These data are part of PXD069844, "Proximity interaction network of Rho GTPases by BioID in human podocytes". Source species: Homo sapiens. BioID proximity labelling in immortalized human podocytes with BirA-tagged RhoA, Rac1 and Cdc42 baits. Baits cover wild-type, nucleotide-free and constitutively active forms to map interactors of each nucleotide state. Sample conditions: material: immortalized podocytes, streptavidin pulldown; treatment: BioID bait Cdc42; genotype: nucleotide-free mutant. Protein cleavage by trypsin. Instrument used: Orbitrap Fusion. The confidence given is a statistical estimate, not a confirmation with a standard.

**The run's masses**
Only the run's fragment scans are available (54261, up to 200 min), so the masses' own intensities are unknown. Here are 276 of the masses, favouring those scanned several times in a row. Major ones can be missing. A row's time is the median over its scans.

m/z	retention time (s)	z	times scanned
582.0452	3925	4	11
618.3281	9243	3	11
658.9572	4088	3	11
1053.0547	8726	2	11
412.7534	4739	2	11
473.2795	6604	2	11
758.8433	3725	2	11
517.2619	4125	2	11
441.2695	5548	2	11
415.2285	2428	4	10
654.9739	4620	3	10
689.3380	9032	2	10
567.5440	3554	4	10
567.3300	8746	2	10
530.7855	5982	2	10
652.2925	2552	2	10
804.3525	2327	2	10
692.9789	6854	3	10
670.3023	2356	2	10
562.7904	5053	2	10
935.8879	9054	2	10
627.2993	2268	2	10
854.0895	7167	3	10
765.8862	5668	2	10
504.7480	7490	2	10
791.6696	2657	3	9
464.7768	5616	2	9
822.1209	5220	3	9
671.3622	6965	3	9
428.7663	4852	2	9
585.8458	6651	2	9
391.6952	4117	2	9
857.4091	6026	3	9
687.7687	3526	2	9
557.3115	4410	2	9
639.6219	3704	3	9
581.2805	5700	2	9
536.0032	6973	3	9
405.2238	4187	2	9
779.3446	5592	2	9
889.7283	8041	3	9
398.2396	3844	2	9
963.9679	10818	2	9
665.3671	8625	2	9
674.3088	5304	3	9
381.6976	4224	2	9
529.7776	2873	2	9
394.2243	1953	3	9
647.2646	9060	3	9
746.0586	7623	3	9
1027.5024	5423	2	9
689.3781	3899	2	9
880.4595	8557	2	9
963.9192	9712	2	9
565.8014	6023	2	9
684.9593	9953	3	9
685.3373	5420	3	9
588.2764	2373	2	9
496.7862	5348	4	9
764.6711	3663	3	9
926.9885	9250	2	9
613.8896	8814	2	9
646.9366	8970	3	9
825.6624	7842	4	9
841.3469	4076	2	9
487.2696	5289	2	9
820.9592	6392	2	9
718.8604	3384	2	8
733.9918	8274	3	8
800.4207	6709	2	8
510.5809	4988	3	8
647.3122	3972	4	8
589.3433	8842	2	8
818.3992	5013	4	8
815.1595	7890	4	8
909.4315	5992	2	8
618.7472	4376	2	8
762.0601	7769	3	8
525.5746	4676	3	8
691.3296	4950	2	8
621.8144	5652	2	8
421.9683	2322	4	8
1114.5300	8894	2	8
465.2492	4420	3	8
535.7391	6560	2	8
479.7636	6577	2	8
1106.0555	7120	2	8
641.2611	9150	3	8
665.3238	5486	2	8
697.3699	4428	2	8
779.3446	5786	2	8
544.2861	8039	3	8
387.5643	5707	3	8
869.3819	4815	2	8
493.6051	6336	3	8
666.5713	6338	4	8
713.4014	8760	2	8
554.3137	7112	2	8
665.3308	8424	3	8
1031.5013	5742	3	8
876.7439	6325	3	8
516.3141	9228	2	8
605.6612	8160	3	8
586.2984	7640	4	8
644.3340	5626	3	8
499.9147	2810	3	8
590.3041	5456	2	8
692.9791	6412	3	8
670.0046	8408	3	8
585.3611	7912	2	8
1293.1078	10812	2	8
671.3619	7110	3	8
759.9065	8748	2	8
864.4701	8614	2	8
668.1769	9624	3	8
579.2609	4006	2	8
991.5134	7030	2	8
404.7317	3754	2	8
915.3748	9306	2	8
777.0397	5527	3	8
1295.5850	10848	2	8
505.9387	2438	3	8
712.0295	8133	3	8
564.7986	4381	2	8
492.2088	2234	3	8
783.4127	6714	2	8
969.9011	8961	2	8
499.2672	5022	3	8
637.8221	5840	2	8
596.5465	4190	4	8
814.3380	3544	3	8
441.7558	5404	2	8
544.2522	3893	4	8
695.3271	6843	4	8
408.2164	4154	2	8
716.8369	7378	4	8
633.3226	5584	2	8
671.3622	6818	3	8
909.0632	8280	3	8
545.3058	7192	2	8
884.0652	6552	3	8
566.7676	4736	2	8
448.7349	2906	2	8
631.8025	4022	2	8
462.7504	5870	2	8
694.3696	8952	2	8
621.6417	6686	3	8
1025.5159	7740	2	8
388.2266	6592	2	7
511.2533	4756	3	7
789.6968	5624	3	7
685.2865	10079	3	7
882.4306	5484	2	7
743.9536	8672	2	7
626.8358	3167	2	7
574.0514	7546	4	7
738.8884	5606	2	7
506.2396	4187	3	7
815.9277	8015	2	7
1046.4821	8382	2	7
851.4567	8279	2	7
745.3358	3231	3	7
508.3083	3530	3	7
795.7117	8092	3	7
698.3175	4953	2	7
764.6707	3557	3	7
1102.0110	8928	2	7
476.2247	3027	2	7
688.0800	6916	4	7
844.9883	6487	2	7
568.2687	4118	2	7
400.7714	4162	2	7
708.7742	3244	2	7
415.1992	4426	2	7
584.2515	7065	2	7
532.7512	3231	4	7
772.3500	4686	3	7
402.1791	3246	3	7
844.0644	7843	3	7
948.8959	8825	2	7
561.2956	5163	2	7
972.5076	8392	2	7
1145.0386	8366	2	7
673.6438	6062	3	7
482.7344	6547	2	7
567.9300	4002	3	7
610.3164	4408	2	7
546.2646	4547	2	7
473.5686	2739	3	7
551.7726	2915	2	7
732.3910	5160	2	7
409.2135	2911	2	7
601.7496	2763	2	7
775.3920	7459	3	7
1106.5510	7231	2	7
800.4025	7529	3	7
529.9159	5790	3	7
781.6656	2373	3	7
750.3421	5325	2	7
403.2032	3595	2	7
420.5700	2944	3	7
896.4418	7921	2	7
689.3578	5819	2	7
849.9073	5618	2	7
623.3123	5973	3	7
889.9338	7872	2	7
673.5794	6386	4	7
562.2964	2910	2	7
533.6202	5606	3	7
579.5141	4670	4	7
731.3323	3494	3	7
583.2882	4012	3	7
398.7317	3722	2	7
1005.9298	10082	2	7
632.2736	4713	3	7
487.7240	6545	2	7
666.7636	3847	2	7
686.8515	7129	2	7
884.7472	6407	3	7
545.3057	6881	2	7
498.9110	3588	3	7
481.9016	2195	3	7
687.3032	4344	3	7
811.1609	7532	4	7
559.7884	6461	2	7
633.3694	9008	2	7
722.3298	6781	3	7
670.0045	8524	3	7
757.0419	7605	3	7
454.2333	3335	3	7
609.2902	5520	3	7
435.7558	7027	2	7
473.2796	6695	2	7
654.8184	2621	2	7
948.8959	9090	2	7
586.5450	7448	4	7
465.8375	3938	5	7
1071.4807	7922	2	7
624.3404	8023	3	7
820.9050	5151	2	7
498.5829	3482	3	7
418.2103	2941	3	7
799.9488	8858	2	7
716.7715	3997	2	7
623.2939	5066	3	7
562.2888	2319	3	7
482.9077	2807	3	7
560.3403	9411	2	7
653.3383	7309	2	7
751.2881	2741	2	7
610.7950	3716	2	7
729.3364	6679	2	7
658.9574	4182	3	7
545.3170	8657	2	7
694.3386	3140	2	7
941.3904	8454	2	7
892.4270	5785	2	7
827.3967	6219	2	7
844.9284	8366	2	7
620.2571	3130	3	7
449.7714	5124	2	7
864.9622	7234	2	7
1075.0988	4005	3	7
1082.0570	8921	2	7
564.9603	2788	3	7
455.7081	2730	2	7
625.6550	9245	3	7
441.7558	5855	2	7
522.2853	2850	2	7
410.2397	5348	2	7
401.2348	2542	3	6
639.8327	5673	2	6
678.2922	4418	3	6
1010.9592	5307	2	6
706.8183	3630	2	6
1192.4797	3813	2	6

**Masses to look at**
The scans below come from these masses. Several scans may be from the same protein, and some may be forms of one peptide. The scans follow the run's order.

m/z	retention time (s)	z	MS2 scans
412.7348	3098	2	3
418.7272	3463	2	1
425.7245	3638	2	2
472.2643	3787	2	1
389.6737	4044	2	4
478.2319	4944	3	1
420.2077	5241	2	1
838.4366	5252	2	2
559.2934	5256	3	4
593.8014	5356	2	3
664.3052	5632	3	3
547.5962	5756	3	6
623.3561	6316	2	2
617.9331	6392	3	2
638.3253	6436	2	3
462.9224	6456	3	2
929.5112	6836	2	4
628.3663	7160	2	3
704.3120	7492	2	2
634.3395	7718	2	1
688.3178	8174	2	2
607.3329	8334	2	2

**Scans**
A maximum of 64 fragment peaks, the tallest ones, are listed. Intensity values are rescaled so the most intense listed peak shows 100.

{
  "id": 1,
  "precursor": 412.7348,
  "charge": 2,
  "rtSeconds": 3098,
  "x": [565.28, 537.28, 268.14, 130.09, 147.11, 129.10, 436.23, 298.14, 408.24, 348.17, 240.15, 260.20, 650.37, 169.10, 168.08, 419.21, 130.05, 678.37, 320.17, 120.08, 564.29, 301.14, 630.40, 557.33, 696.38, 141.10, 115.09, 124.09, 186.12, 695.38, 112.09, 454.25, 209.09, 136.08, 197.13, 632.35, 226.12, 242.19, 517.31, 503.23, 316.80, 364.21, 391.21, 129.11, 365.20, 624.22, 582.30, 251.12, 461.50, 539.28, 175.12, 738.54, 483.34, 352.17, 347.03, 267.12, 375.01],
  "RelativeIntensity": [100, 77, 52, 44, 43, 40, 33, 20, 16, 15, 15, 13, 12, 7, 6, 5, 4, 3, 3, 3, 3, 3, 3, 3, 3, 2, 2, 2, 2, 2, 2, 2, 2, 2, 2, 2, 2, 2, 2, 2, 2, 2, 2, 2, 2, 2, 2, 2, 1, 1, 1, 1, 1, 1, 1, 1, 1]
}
Ion assignments: 112.09 [imm. R-NH3] | 129.10 [y1-H2O] | 129.11 [imm. R] | 130.09 [y1-NH3] | 141.10 [int. PA-CO] | 147.11 [y1] | 169.10 [int. PA] | 240.15 [a2] | 242.19 [y2-H2O] | 251.12 [b2-NH3] | 260.20 [y2] | 268.14 [b2] | 298.14 [int. PAE] | 348.17 [b3-NH3] | 365.20 [b3] | 408.24 [a4] | 419.21 [b4-NH3] | 436.23 [b4] | 454.25 [int. RPAE] | 537.28 [a5] | 557.33 [y5] | 565.28 [b5] | 650.37 [a6] | 678.37 [b6]
Top hit: (-17.03)-QRPAEIK 0.99
From: Keratin, type I cytoskeletal 14 (KRT14, P02533) (or a close relative), a common contaminant

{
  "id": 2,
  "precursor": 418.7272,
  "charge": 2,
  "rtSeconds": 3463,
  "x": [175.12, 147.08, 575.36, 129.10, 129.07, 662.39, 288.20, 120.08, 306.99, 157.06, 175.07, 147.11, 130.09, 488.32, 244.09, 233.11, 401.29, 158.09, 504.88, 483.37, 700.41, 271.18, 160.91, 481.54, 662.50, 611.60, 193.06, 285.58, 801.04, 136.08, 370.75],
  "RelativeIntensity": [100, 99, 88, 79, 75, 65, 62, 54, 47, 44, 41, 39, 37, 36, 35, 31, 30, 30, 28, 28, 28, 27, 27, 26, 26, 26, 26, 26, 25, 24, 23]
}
Ion assignments: 147.08 [a2] | 157.06 [b2-H2O] | 158.09 [y1-NH3] | 175.07 [b2] | 175.12 [y1] | 244.09 [b3-H2O] | 271.18 [y2-NH3] | 288.20 [y2] | 401.29 [y3] | 488.32 [y4] | 575.36 [y5] | 662.39 [y6]
Top hit: SSSSSLLR 0.99
From: Transmembrane protein 237 (TMEM237, Q96Q45)

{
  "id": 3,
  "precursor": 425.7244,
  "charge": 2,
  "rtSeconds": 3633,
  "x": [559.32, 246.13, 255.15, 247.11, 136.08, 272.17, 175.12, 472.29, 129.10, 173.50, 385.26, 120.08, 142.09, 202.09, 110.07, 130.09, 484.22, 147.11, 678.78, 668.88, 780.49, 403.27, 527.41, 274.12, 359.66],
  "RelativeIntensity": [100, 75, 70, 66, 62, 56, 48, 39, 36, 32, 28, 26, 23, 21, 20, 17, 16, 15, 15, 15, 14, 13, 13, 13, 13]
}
Ion assignments: 136.08 [imm. Y] | 175.12 [y1] | 255.15 [y2-NH3] | 272.17 [y2] | 274.12 [b2-H2O] | 385.26 [y3] | 472.29 [y4] | 559.32 [y5]
Top hit: QYSSLPR 0.99
From: Partitioning defective 3 homolog (PARD3, Q8TEW0)

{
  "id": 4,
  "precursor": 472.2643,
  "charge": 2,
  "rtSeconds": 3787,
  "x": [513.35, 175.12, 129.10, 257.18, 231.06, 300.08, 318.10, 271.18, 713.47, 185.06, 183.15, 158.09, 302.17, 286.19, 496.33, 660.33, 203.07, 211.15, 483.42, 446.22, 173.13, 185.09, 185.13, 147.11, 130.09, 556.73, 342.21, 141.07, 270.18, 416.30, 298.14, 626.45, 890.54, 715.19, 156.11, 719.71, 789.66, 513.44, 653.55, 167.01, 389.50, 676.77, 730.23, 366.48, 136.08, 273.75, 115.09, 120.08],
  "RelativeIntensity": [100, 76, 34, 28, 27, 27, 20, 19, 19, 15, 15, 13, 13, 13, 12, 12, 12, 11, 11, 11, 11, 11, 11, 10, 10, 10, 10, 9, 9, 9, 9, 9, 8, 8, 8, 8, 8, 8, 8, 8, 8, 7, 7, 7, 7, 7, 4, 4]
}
Ion assignments: 158.09 [y1-NH3] | 175.12 [y1] | 183.15 [int. LP-CO] | 203.07 [a2] | 211.15 [int. LP] | 231.06 [b2] | 257.18 [y4 2+] | 286.19 [y2-NH3] | 300.08 [b3-H2O] | 318.10 [b3] | 416.30 [y3] | 496.33 [y4-NH3] | 513.35 [y4] | 713.47 [y6]
Top hit: DDSLPIKR 0.99
From: CD2-associated protein (CD2AP, Q9Y5K6)

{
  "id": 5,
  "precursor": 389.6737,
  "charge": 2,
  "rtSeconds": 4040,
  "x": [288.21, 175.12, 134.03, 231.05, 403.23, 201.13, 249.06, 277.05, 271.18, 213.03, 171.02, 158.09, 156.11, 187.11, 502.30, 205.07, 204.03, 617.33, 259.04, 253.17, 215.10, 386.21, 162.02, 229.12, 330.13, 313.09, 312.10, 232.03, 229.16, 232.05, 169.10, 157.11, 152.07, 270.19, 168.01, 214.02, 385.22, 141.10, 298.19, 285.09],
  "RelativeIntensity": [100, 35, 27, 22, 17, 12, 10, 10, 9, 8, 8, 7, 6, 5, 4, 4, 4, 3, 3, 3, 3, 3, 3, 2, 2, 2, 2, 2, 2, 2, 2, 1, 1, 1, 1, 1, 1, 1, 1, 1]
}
Ion assignments: 229.16 [y2-NH3] | 249.06 [a2] | 259.04 [b2-H2O] | 277.05 [b2] | 502.30 [y5]
Top hit: DC(+58.01)AQGVK 0.60
From: Zinc finger protein 407 (ZNF407, Q9C0G0), if the peptide is right

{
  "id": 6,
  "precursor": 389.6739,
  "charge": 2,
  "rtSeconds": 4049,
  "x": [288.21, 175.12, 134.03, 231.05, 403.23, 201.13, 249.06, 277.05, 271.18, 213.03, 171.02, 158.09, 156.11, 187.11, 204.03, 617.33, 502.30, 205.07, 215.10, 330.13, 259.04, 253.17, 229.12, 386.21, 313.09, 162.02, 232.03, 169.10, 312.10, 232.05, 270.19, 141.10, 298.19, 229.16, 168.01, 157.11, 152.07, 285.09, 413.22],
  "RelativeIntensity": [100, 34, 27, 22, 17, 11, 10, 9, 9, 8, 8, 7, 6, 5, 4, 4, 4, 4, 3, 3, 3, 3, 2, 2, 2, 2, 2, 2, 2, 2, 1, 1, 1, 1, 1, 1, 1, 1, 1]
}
Ion assignments: 229.16 [y2-NH3] | 249.06 [a2] | 259.04 [b2-H2O] | 277.05 [b2] | 502.30 [y5]
Top hit: DC(+58.01)AQGVK 0.60
From: Zinc finger protein 407 (ZNF407, Q9C0G0), if the peptide is right

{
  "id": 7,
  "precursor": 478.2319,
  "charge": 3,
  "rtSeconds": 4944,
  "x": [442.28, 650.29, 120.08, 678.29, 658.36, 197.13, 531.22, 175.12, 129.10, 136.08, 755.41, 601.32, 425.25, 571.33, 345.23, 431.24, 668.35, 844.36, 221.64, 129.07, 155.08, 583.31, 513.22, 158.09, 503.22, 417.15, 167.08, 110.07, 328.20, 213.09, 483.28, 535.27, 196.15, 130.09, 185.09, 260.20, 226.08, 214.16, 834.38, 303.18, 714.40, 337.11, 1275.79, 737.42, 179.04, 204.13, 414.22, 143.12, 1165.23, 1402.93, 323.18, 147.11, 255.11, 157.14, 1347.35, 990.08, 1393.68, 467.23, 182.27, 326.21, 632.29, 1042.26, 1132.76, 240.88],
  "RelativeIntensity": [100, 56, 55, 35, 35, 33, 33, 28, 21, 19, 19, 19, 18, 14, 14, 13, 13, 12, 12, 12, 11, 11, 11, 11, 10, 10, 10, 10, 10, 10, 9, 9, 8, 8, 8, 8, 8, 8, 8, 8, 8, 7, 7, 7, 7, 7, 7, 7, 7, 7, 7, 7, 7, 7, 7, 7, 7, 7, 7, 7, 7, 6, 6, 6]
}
Ion assignments: 120.08 [imm. F] | 155.08 [int. PG] | 158.09 [y1-NH3] | 167.08 [int. PS-H2O] | 175.12 [y1] | 185.09 [int. PS] | 221.64 [y4 2+] | 255.11 [b2-NH3] | 328.20 [y3-NH3] | 345.23 [y3] | 425.25 [y4-NH3] | 442.28 [y4] | 503.22 [a5] | 531.22 [b5] | 571.33 [y5] | 650.29 [a6] | 658.36 [y6] | 678.29 [b6] | 755.41 [y7] | 844.36 [b8-H2O]
Top hit: DRDGSFPSEPGLR 0.99
From: Cdc42 effector protein 1 (CDC42EP1, Q00587)

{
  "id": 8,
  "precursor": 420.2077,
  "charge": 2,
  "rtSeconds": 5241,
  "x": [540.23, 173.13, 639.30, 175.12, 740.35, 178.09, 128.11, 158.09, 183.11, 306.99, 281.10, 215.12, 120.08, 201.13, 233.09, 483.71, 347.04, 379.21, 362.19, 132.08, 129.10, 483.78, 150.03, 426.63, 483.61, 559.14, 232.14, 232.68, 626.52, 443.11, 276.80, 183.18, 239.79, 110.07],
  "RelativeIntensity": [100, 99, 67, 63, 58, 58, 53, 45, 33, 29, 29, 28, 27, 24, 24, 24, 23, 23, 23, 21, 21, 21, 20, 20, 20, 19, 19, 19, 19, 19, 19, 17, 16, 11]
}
Ion assignments: 120.08 [imm. F] | 158.09 [y1-NH3] | 173.13 [a2] | 175.12 [y1] | 183.11 [b2-H2O] | 201.13 [b2] | 215.12 [y2-NH3] | 232.14 [y2] | 362.19 [y3-NH3] | 379.21 [y3] | 540.23 [y4] | 639.30 [y5] | 740.35 [y6]
Top hit: VTVC(+58.01)FGR 0.99
From: Partitioning defective 3 homolog (PARD3, Q8TEW0) (or a close relative)

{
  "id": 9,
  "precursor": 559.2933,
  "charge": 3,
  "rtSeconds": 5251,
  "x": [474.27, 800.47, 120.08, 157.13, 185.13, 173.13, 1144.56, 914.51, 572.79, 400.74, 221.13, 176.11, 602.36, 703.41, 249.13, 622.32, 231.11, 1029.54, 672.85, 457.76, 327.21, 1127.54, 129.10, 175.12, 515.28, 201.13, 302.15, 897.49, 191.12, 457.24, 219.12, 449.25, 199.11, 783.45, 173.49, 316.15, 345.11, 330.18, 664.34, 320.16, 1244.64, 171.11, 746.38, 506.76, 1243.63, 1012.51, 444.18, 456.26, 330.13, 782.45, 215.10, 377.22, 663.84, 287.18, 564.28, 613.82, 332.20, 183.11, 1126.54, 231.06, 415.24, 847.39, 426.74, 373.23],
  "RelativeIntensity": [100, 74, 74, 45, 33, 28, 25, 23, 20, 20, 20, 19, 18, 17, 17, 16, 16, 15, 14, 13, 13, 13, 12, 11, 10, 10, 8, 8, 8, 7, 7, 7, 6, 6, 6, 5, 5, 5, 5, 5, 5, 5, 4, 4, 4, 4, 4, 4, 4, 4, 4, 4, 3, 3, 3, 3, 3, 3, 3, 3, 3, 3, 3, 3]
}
Ion assignments: 120.08 [imm. F] | 157.13 [a2] | 171.11 [int. PT-CO] | 173.13 [int. TV-CO] | 175.12 [y1] | 183.11 [int. TV-H2O] | 185.13 [b2] | 191.12 [int. AF-CO] | 199.11 [int. PT] | 201.13 [int. TV] | 215.10 [int. VD] | 219.12 [int. AF] | 221.13 [int. FT-CO] | 231.06 [int. DD] | 231.11 [int. FT-H2O] | 249.13 [int. FT] | 302.15 [int. AFT-H2O] | 316.15 [int. TVD] | 320.16 [int. AFT] | 327.21 [int. PTK] | 330.13 [int. VDD] | 332.20 [b3] | 345.11 [int. DDN] | 377.22 [y3] | 400.74 [y7 2+] | 415.24 [b4-H2O] | 444.18 [int. VDDN] | 449.25 [y8-NH3 2+] | 456.26 [y4-H2O] | 457.24 [y4-NH3] | 457.76 [y8 2+] | 474.27 [y4] | 506.76 [y9-NH3 2+] | 515.28 [y9 2+] | 564.28 [y10-NH3 2+] | 572.79 [y10 2+] | 602.36 [y5] | 613.82 [y11-NH3 2+] | 622.32 [y11 2+] | 663.84 [y12-H2O 2+] | 664.34 [y12-NH3 2+] | 672.85 [y12 2+] | 703.41 [y6] | 746.38 [y13 2+] | 782.45 [y7-H2O] | 783.45 [y7-NH3] | 800.47 [y7] | 897.49 [y8-NH3] | 914.51 [y8] | 1012.51 [y9-NH3] | 1029.54 [y9] | 1126.54 [y10-H2O] | 1127.54 [y10-NH3] | 1144.56 [y10] | 1243.63 [y11]
Top hit: LAFTVDDNPTKPTTR 0.99
From: WW domain-containing oxidoreductase (WWOX, Q9NZC7)

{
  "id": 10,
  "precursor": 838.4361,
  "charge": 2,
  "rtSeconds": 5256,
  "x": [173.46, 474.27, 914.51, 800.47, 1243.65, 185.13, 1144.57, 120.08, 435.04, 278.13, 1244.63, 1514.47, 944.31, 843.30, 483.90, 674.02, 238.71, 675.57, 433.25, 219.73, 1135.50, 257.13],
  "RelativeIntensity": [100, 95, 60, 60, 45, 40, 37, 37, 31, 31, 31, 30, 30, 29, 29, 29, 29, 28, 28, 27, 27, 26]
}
Same neutral mass as scan 9, in a different charge state and at about the same time. The peaks in common include that scan's b2, y4, y7, y8, y10 and y11.
Ion assignments: 120.08 [imm. F] | 185.13 [b2] | 474.27 [y4] | 800.47 [y7] | 914.51 [y8] | 1144.57 [y10] | 1243.65 [y11]
Top hit: LAFTVDDNPTKPTTR 0.90
From: WW domain-containing oxidoreductase (WWOX, Q9NZC7)

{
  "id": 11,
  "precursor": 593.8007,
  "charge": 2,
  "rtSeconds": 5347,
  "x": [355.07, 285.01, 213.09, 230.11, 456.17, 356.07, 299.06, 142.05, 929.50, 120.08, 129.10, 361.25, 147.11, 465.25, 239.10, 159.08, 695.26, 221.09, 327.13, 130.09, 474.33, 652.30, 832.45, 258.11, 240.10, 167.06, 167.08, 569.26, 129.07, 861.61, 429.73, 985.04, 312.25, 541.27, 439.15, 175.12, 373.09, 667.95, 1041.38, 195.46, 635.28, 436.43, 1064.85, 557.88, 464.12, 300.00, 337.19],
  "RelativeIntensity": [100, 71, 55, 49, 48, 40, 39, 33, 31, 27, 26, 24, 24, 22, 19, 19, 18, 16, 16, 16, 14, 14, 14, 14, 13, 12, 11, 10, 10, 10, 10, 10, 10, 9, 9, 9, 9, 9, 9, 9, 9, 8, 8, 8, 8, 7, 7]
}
Ion assignments: none made
Top hit: no reliable match

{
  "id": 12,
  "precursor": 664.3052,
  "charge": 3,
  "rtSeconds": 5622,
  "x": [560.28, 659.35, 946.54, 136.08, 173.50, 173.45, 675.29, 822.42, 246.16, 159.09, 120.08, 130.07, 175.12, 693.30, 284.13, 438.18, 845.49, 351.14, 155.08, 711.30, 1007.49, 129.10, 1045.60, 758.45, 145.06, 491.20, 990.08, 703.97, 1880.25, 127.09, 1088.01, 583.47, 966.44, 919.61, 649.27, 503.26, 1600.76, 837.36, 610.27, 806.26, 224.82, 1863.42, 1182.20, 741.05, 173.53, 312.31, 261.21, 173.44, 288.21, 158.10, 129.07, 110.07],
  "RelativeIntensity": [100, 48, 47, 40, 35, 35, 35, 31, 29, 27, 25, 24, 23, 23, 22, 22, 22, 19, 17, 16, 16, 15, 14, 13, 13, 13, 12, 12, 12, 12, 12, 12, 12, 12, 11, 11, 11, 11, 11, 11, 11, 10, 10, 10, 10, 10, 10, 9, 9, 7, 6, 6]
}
Ion assignments: 110.07 [imm. H] | 129.07 [int. GA] | 136.08 [imm. Y] | 145.06 [int. SG] | 158.10 [y1-NH3] | 159.09 [imm. W] | 175.12 [y1] | 246.16 [y2] | 351.14 [b3] | 438.18 [b4] | 491.20 [b5-H2O] | 503.26 [y5] | 560.28 [y6] | 659.35 [y7] | 693.30 [b7-H2O] | 711.30 [b7] | 822.42 [y8] | 1007.49 [y10]
Top hit: (+27.99)-NAHSATTWSGQYVGGAEAR 0.85
From: Streptavidin (P22629, Streptomyces avidinii), a common contaminant

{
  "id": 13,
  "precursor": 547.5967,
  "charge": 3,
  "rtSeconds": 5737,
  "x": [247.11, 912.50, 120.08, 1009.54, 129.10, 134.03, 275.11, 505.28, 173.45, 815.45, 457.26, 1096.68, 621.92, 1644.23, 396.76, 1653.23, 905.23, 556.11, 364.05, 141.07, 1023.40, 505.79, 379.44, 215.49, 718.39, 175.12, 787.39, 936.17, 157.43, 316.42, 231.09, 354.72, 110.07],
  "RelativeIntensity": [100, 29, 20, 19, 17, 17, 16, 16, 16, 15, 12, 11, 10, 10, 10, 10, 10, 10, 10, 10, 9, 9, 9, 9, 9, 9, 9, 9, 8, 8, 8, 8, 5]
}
Ion assignments: 110.07 [imm. H] | 120.08 [imm. F] | 129.10 [y1-H2O] | 134.03 [a1] | 247.11 [a2] | 275.11 [b2] | 505.28 [y9 2+] | 718.39 [y6] | 815.45 [y7] | 912.50 [y8] | 1009.54 [y9]
Top hit: C(+58.01)LADGNPPPHFSISK 0.90
From: Cell surface glycoprotein MUC18 (MCAM, P43121)

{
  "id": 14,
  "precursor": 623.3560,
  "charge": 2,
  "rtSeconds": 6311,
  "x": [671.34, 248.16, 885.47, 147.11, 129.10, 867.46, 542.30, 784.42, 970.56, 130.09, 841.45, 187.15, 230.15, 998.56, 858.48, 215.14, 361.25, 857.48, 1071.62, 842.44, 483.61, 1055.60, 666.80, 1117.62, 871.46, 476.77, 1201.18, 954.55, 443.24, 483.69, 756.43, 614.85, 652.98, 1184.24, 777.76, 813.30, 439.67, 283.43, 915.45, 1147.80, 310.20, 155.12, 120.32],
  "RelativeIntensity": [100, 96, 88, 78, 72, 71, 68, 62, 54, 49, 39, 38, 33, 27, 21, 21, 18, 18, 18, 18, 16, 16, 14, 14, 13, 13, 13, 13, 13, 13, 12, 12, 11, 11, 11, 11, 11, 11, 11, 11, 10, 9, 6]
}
Ion assignments: 129.10 [y1-H2O] | 130.09 [y1-NH3] | 147.11 [y1] | 230.15 [y2-H2O] | 248.16 [y2] | 361.25 [y3] | 443.24 [b8 2+] | 614.85 [parent-NH3 2+] | 857.48 [a8] | 867.46 [b8-H2O] | 885.47 [b8] | 970.56 [a9] | 998.56 [b9] | 1117.62 [y10]
Top hit: KSPIK(+58.01)ASDLTK 0.35
From: Deoxynucleotidyltransferase terminal-interacting protein 2 (DNTTIP2, Q5QJE6), if the peptide is right

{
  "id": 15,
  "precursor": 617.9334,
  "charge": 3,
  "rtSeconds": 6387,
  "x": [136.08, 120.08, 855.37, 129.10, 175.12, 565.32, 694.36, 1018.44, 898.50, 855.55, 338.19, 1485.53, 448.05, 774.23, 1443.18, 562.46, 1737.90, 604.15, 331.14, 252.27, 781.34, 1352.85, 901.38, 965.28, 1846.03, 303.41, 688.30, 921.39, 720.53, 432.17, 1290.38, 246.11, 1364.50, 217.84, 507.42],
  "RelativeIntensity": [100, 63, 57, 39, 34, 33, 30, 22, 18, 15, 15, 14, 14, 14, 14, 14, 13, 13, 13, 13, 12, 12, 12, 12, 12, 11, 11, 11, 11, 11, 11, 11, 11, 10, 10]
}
Ion assignments: 120.08 [imm. F] | 136.08 [imm. Y] | 175.12 [y1] | 338.19 [y2] | 565.32 [y4] | 694.36 [y5] | 855.37 [y6] | 1018.44 [y7]
Top hit: EDKDAQFYC(+58.01)ELNYR 0.90
From: Cell surface glycoprotein MUC18 (MCAM, P43121)

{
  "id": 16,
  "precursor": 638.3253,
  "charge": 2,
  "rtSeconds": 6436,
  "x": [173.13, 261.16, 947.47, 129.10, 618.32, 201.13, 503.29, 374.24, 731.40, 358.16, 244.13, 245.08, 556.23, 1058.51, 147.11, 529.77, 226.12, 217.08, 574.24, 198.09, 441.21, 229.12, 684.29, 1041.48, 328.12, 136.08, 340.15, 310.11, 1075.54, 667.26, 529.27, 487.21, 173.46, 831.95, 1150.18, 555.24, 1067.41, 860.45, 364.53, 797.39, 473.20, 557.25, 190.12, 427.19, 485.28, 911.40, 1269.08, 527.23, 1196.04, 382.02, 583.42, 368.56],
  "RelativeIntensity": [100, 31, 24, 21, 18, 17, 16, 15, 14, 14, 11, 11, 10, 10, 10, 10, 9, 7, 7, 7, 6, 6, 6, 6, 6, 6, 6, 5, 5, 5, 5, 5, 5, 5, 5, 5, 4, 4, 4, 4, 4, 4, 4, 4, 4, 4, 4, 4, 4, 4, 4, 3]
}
Ion assignments: 129.10 [y1-H2O] | 147.11 [y1] | 173.13 [a2] | 201.13 [b2] | 217.08 [int. SE] | 229.12 [int. LD] | 244.13 [y2-NH3] | 245.08 [int. DE] | 261.16 [y2] | 340.15 [int. ELD-H2O] | 358.16 [int. ELD] | 374.24 [y3] | 485.28 [y4-H2O] | 487.21 [int. ELDE] | 503.29 [y4] | 529.27 [y9-H2O 2+] | 529.77 [y9-NH3 2+] | 618.32 [y5] | 731.40 [y6] | 860.45 [y7] | 947.47 [y8] | 1058.51 [y9-NH3] | 1075.54 [y9]
Top hit: SLQSELDEINK 0.99
From: Occludin (OCLN, Q16625)

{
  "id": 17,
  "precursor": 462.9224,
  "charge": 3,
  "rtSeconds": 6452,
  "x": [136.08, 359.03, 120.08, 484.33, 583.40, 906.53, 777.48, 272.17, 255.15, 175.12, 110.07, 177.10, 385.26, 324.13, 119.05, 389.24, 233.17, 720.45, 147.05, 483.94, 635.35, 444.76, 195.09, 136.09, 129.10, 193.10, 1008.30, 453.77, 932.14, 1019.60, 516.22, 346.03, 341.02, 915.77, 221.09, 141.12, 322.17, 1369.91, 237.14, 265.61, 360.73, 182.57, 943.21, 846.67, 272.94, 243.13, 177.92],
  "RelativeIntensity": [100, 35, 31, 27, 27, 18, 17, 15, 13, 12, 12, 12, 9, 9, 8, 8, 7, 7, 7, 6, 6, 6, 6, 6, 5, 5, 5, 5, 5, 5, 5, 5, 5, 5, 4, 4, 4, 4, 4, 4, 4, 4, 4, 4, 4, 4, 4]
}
Ion assignments: 110.07 [imm. H] | 120.08 [imm. F] | 136.08 [imm. Y] | 175.12 [y1] | 193.10 [a2] | 195.09 [int. GH] | 221.09 [b2] | 237.14 [int. HV] | 255.15 [y2-NH3] | 272.17 [y2] | 324.13 [int. EGH] | 360.73 [y6 2+] | 385.26 [y3] | 389.24 [y7 2+] | 444.76 [y8-H2O 2+] | 453.77 [y8 2+] | 484.33 [y4] | 583.40 [y5] | 720.45 [y6] | 777.48 [y7] | 906.53 [y8] | 1019.60 [y9]
Top hit: YGFIEGHVVIPR 0.99
From: CD44 antigen (CD44, P16070)

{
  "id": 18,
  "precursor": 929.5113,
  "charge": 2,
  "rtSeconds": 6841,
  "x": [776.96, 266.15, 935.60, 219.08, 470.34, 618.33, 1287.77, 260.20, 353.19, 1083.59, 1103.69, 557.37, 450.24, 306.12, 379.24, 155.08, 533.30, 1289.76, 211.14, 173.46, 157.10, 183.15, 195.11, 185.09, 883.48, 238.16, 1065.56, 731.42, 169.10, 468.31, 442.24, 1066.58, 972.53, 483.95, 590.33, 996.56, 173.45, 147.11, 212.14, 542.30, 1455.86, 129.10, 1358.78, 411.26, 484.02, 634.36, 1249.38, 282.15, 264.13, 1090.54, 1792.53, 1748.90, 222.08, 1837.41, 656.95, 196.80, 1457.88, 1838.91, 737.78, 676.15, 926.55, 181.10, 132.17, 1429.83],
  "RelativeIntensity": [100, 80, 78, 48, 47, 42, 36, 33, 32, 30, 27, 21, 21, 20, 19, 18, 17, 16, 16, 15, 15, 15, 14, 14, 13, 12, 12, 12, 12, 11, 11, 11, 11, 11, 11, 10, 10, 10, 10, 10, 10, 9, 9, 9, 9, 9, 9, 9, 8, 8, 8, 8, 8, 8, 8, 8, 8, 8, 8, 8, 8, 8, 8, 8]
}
Ion assignments: 129.10 [y1-H2O] | 147.11 [y1] | 155.08 [b2-CH4SO] | 219.08 [b2] | 260.20 [y2] | 264.13 [int. SPP-H2O] | 266.15 [int. PPA] | 282.15 [int. SPP] | 306.12 [b3] | 353.19 [int. ASPP] | 379.24 [int. PPAI] | 411.26 [int. ISPI] | 468.31 [y9 2+] | 470.34 [y4] | 557.37 [y5] | 776.96 [y16 2+] | 935.60 [y9] | 1103.69 [y11] | 1287.77 [y13] | 1455.86 [y15]
Top hit: M(+15.99)ASPPAPSPAPPAISPIIK 0.99
From: Cdc42 effector protein 1 (CDC42EP1, Q00587)

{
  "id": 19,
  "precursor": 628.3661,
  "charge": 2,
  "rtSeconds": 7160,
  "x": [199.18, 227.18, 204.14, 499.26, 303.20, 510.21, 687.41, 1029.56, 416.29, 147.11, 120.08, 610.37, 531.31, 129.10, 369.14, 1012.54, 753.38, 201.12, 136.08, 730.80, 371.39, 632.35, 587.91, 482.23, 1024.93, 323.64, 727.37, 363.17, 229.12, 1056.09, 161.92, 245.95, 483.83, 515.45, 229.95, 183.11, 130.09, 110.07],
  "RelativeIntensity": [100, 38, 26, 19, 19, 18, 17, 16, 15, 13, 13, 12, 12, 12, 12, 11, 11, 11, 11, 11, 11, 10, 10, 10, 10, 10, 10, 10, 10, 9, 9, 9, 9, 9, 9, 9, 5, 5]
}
Ion assignments: 129.10 [y1-H2O] | 130.09 [y1-NH3] | 147.11 [y1] | 199.18 [a2] | 201.12 [int. EV-CO] | 204.14 [y2] | 227.18 [b2] | 229.12 [int. EV] | 303.20 [y3] | 416.29 [y4] | 531.31 [y5] | 687.41 [y7] | 1012.54 [y10-NH3] | 1029.56 [y10]
Top hit: LIEVNGVDLVGK 0.99
From: Partitioning defective 3 homolog (PARD3, Q8TEW0)

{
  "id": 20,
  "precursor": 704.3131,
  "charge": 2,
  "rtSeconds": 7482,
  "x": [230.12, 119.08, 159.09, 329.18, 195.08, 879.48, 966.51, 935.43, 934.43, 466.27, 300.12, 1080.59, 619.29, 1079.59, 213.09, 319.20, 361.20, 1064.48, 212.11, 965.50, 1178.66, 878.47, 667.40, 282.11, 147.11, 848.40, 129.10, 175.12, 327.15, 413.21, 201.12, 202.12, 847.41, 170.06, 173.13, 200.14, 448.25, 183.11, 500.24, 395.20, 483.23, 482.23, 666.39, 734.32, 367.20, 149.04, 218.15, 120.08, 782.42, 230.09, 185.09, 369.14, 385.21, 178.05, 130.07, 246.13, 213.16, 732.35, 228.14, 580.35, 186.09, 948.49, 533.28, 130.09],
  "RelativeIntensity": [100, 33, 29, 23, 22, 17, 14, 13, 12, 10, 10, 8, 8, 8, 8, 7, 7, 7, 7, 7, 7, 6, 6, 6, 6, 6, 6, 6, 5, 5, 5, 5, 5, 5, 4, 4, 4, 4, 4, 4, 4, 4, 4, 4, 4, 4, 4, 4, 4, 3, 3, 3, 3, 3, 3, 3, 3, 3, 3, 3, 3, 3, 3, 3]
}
Ion assignments: 159.09 [imm. W] | 175.12 [y1] | 327.15 [b3-H2O] | 361.20 [y2] | 619.29 [y4] | 734.32 [y5] | 934.43 [y7] | 935.43 [y7 isotope]
Top hit: ASWESLDEEWR 0.90
From: Cdc42 effector protein 1 (CDC42EP1, Q00587)
Another precursor seems to contribute: TQVLSPDSLFTAK, 2+, precursor 703.88. Ions: 147.11 [y1] | 218.15 [y2] | 230.12 [b2] | 319.20 [y3] | 329.18 [b3] | 466.27 [y4] | 666.39 [y6] | 878.47 [y8] | 965.50 [y9]

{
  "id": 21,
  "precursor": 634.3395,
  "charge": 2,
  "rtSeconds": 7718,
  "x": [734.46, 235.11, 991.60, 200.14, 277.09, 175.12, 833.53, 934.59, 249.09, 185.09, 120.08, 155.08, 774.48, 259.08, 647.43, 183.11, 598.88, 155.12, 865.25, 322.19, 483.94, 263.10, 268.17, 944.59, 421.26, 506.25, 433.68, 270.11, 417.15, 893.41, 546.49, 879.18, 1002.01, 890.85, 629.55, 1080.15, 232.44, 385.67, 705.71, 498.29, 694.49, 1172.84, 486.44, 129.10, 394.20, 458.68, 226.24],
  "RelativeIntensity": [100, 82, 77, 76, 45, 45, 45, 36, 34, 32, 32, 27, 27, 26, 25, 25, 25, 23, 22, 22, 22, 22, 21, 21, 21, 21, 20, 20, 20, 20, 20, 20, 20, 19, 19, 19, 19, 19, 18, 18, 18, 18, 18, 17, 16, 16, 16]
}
Ion assignments: 120.08 [imm. F] | 175.12 [y1] | 249.09 [a2] | 259.08 [b2-H2O] | 270.11 [b3-CH4SO] | 277.09 [b2] | 322.19 [y2] | 417.15 [b4-H2O] | 421.26 [y3] | 647.43 [y5] | 734.46 [y6] | 833.53 [y7] | 934.59 [y8] | 991.60 [y9]
Top hit: M(+15.99)EGTVSLLVFR 0.99
From: Partitioning defective 3 homolog (PARD3, Q8TEW0)

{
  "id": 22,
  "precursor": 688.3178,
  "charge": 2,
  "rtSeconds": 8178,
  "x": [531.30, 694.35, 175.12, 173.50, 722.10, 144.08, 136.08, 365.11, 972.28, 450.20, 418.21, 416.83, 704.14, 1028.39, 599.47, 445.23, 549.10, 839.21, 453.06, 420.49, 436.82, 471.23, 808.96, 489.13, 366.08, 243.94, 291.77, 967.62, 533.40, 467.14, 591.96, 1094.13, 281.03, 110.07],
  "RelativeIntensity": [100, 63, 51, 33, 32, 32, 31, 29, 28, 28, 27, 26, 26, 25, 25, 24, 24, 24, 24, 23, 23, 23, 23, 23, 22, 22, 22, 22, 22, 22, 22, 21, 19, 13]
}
Ion assignments: none made
Top hit: unknown

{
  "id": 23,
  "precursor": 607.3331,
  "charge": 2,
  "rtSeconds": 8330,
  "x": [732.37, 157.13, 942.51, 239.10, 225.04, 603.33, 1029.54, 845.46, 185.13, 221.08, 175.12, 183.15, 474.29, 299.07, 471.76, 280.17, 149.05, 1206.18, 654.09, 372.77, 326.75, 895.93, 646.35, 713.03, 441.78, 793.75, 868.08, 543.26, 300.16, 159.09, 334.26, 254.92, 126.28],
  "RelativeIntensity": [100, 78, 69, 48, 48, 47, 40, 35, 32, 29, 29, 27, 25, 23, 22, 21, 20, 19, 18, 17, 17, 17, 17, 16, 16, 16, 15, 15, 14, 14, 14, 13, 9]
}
Ion assignments: 157.13 [a2] | 159.09 [imm. W] | 175.12 [y1] | 185.13 [b2] | 471.76 [y7 2+] | 474.29 [y3] | 603.33 [y4] | 732.37 [y5] | 845.46 [y6] | 942.51 [y7] | 1029.54 [y8]
Top hit: ALSPLEEWLR 0.99
From: Valine--tRNA ligase (VARS1, P26640)

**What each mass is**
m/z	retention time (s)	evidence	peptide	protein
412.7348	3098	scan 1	(-17.03)-QRPAEIK	KRT14 (or a close relative), a contaminant
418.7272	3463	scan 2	SSSSSLLR	TMEM237
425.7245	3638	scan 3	QYSSLPR	PARD3
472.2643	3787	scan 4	DDSLPIKR	CD2AP
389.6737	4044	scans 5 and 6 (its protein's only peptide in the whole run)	DC(+58.01)AQGVK (uncertain)	ZNF407, if the peptide is right (rests on one peptide)
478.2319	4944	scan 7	DRDGSFPSEPGLR	CDC42EP1
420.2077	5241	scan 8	VTVC(+58.01)FGR	PARD3 (or a close relative)
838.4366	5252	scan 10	LAFTVDDNPTKPTTR	WWOX
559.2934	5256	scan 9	LAFTVDDNPTKPTTR	WWOX
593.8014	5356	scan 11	no label	-
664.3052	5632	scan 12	(+27.99)-NAHSATTWSGQYVGGAEAR	Streptavidin (P22629) of Streptomyces avidinii, a contaminant
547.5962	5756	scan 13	C(+58.01)LADGNPPPHFSISK	MCAM
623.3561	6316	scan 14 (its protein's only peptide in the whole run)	KSPIK(+58.01)ASDLTK (only a guess)	DNTTIP2, if the peptide is right (rests on one peptide)
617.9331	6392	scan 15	EDKDAQFYC(+58.01)ELNYR	MCAM
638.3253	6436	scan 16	SLQSELDEINK	OCLN
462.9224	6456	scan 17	YGFIEGHVVIPR	CD44
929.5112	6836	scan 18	M(+15.99)ASPPAPSPAPPAISPIIK	CDC42EP1
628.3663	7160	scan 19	LIEVNGVDLVGK	PARD3
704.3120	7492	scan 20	ASWESLDEEWR	CDC42EP1
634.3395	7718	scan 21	M(+15.99)EGTVSLLVFR	PARD3
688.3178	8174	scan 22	no label	-
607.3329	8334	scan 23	ALSPLEEWLR	VARS1

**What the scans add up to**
- Scans 3, 8, 19 and 21: 4 peptides of Partitioning defective 3 homolog (PARD3, Q8TEW0). These scans cover residues 3-9, 511-522, 536-546 and 1220-1226 of its 1356 residues. 1 of the peptides could also come from a close relative.
- Scans 7, 18 and 20: 3 peptides of Cdc42 effector protein 1 (CDC42EP1, Q00587). These scans cover residues 99-117, 176-188 and 349-359 of its 391 residues.
- Scans 13 and 15: 2 peptides of Cell surface glycoprotein MUC18 (MCAM, P43121). These scans cover residues 215-228 and 272-286 of its 646 residues.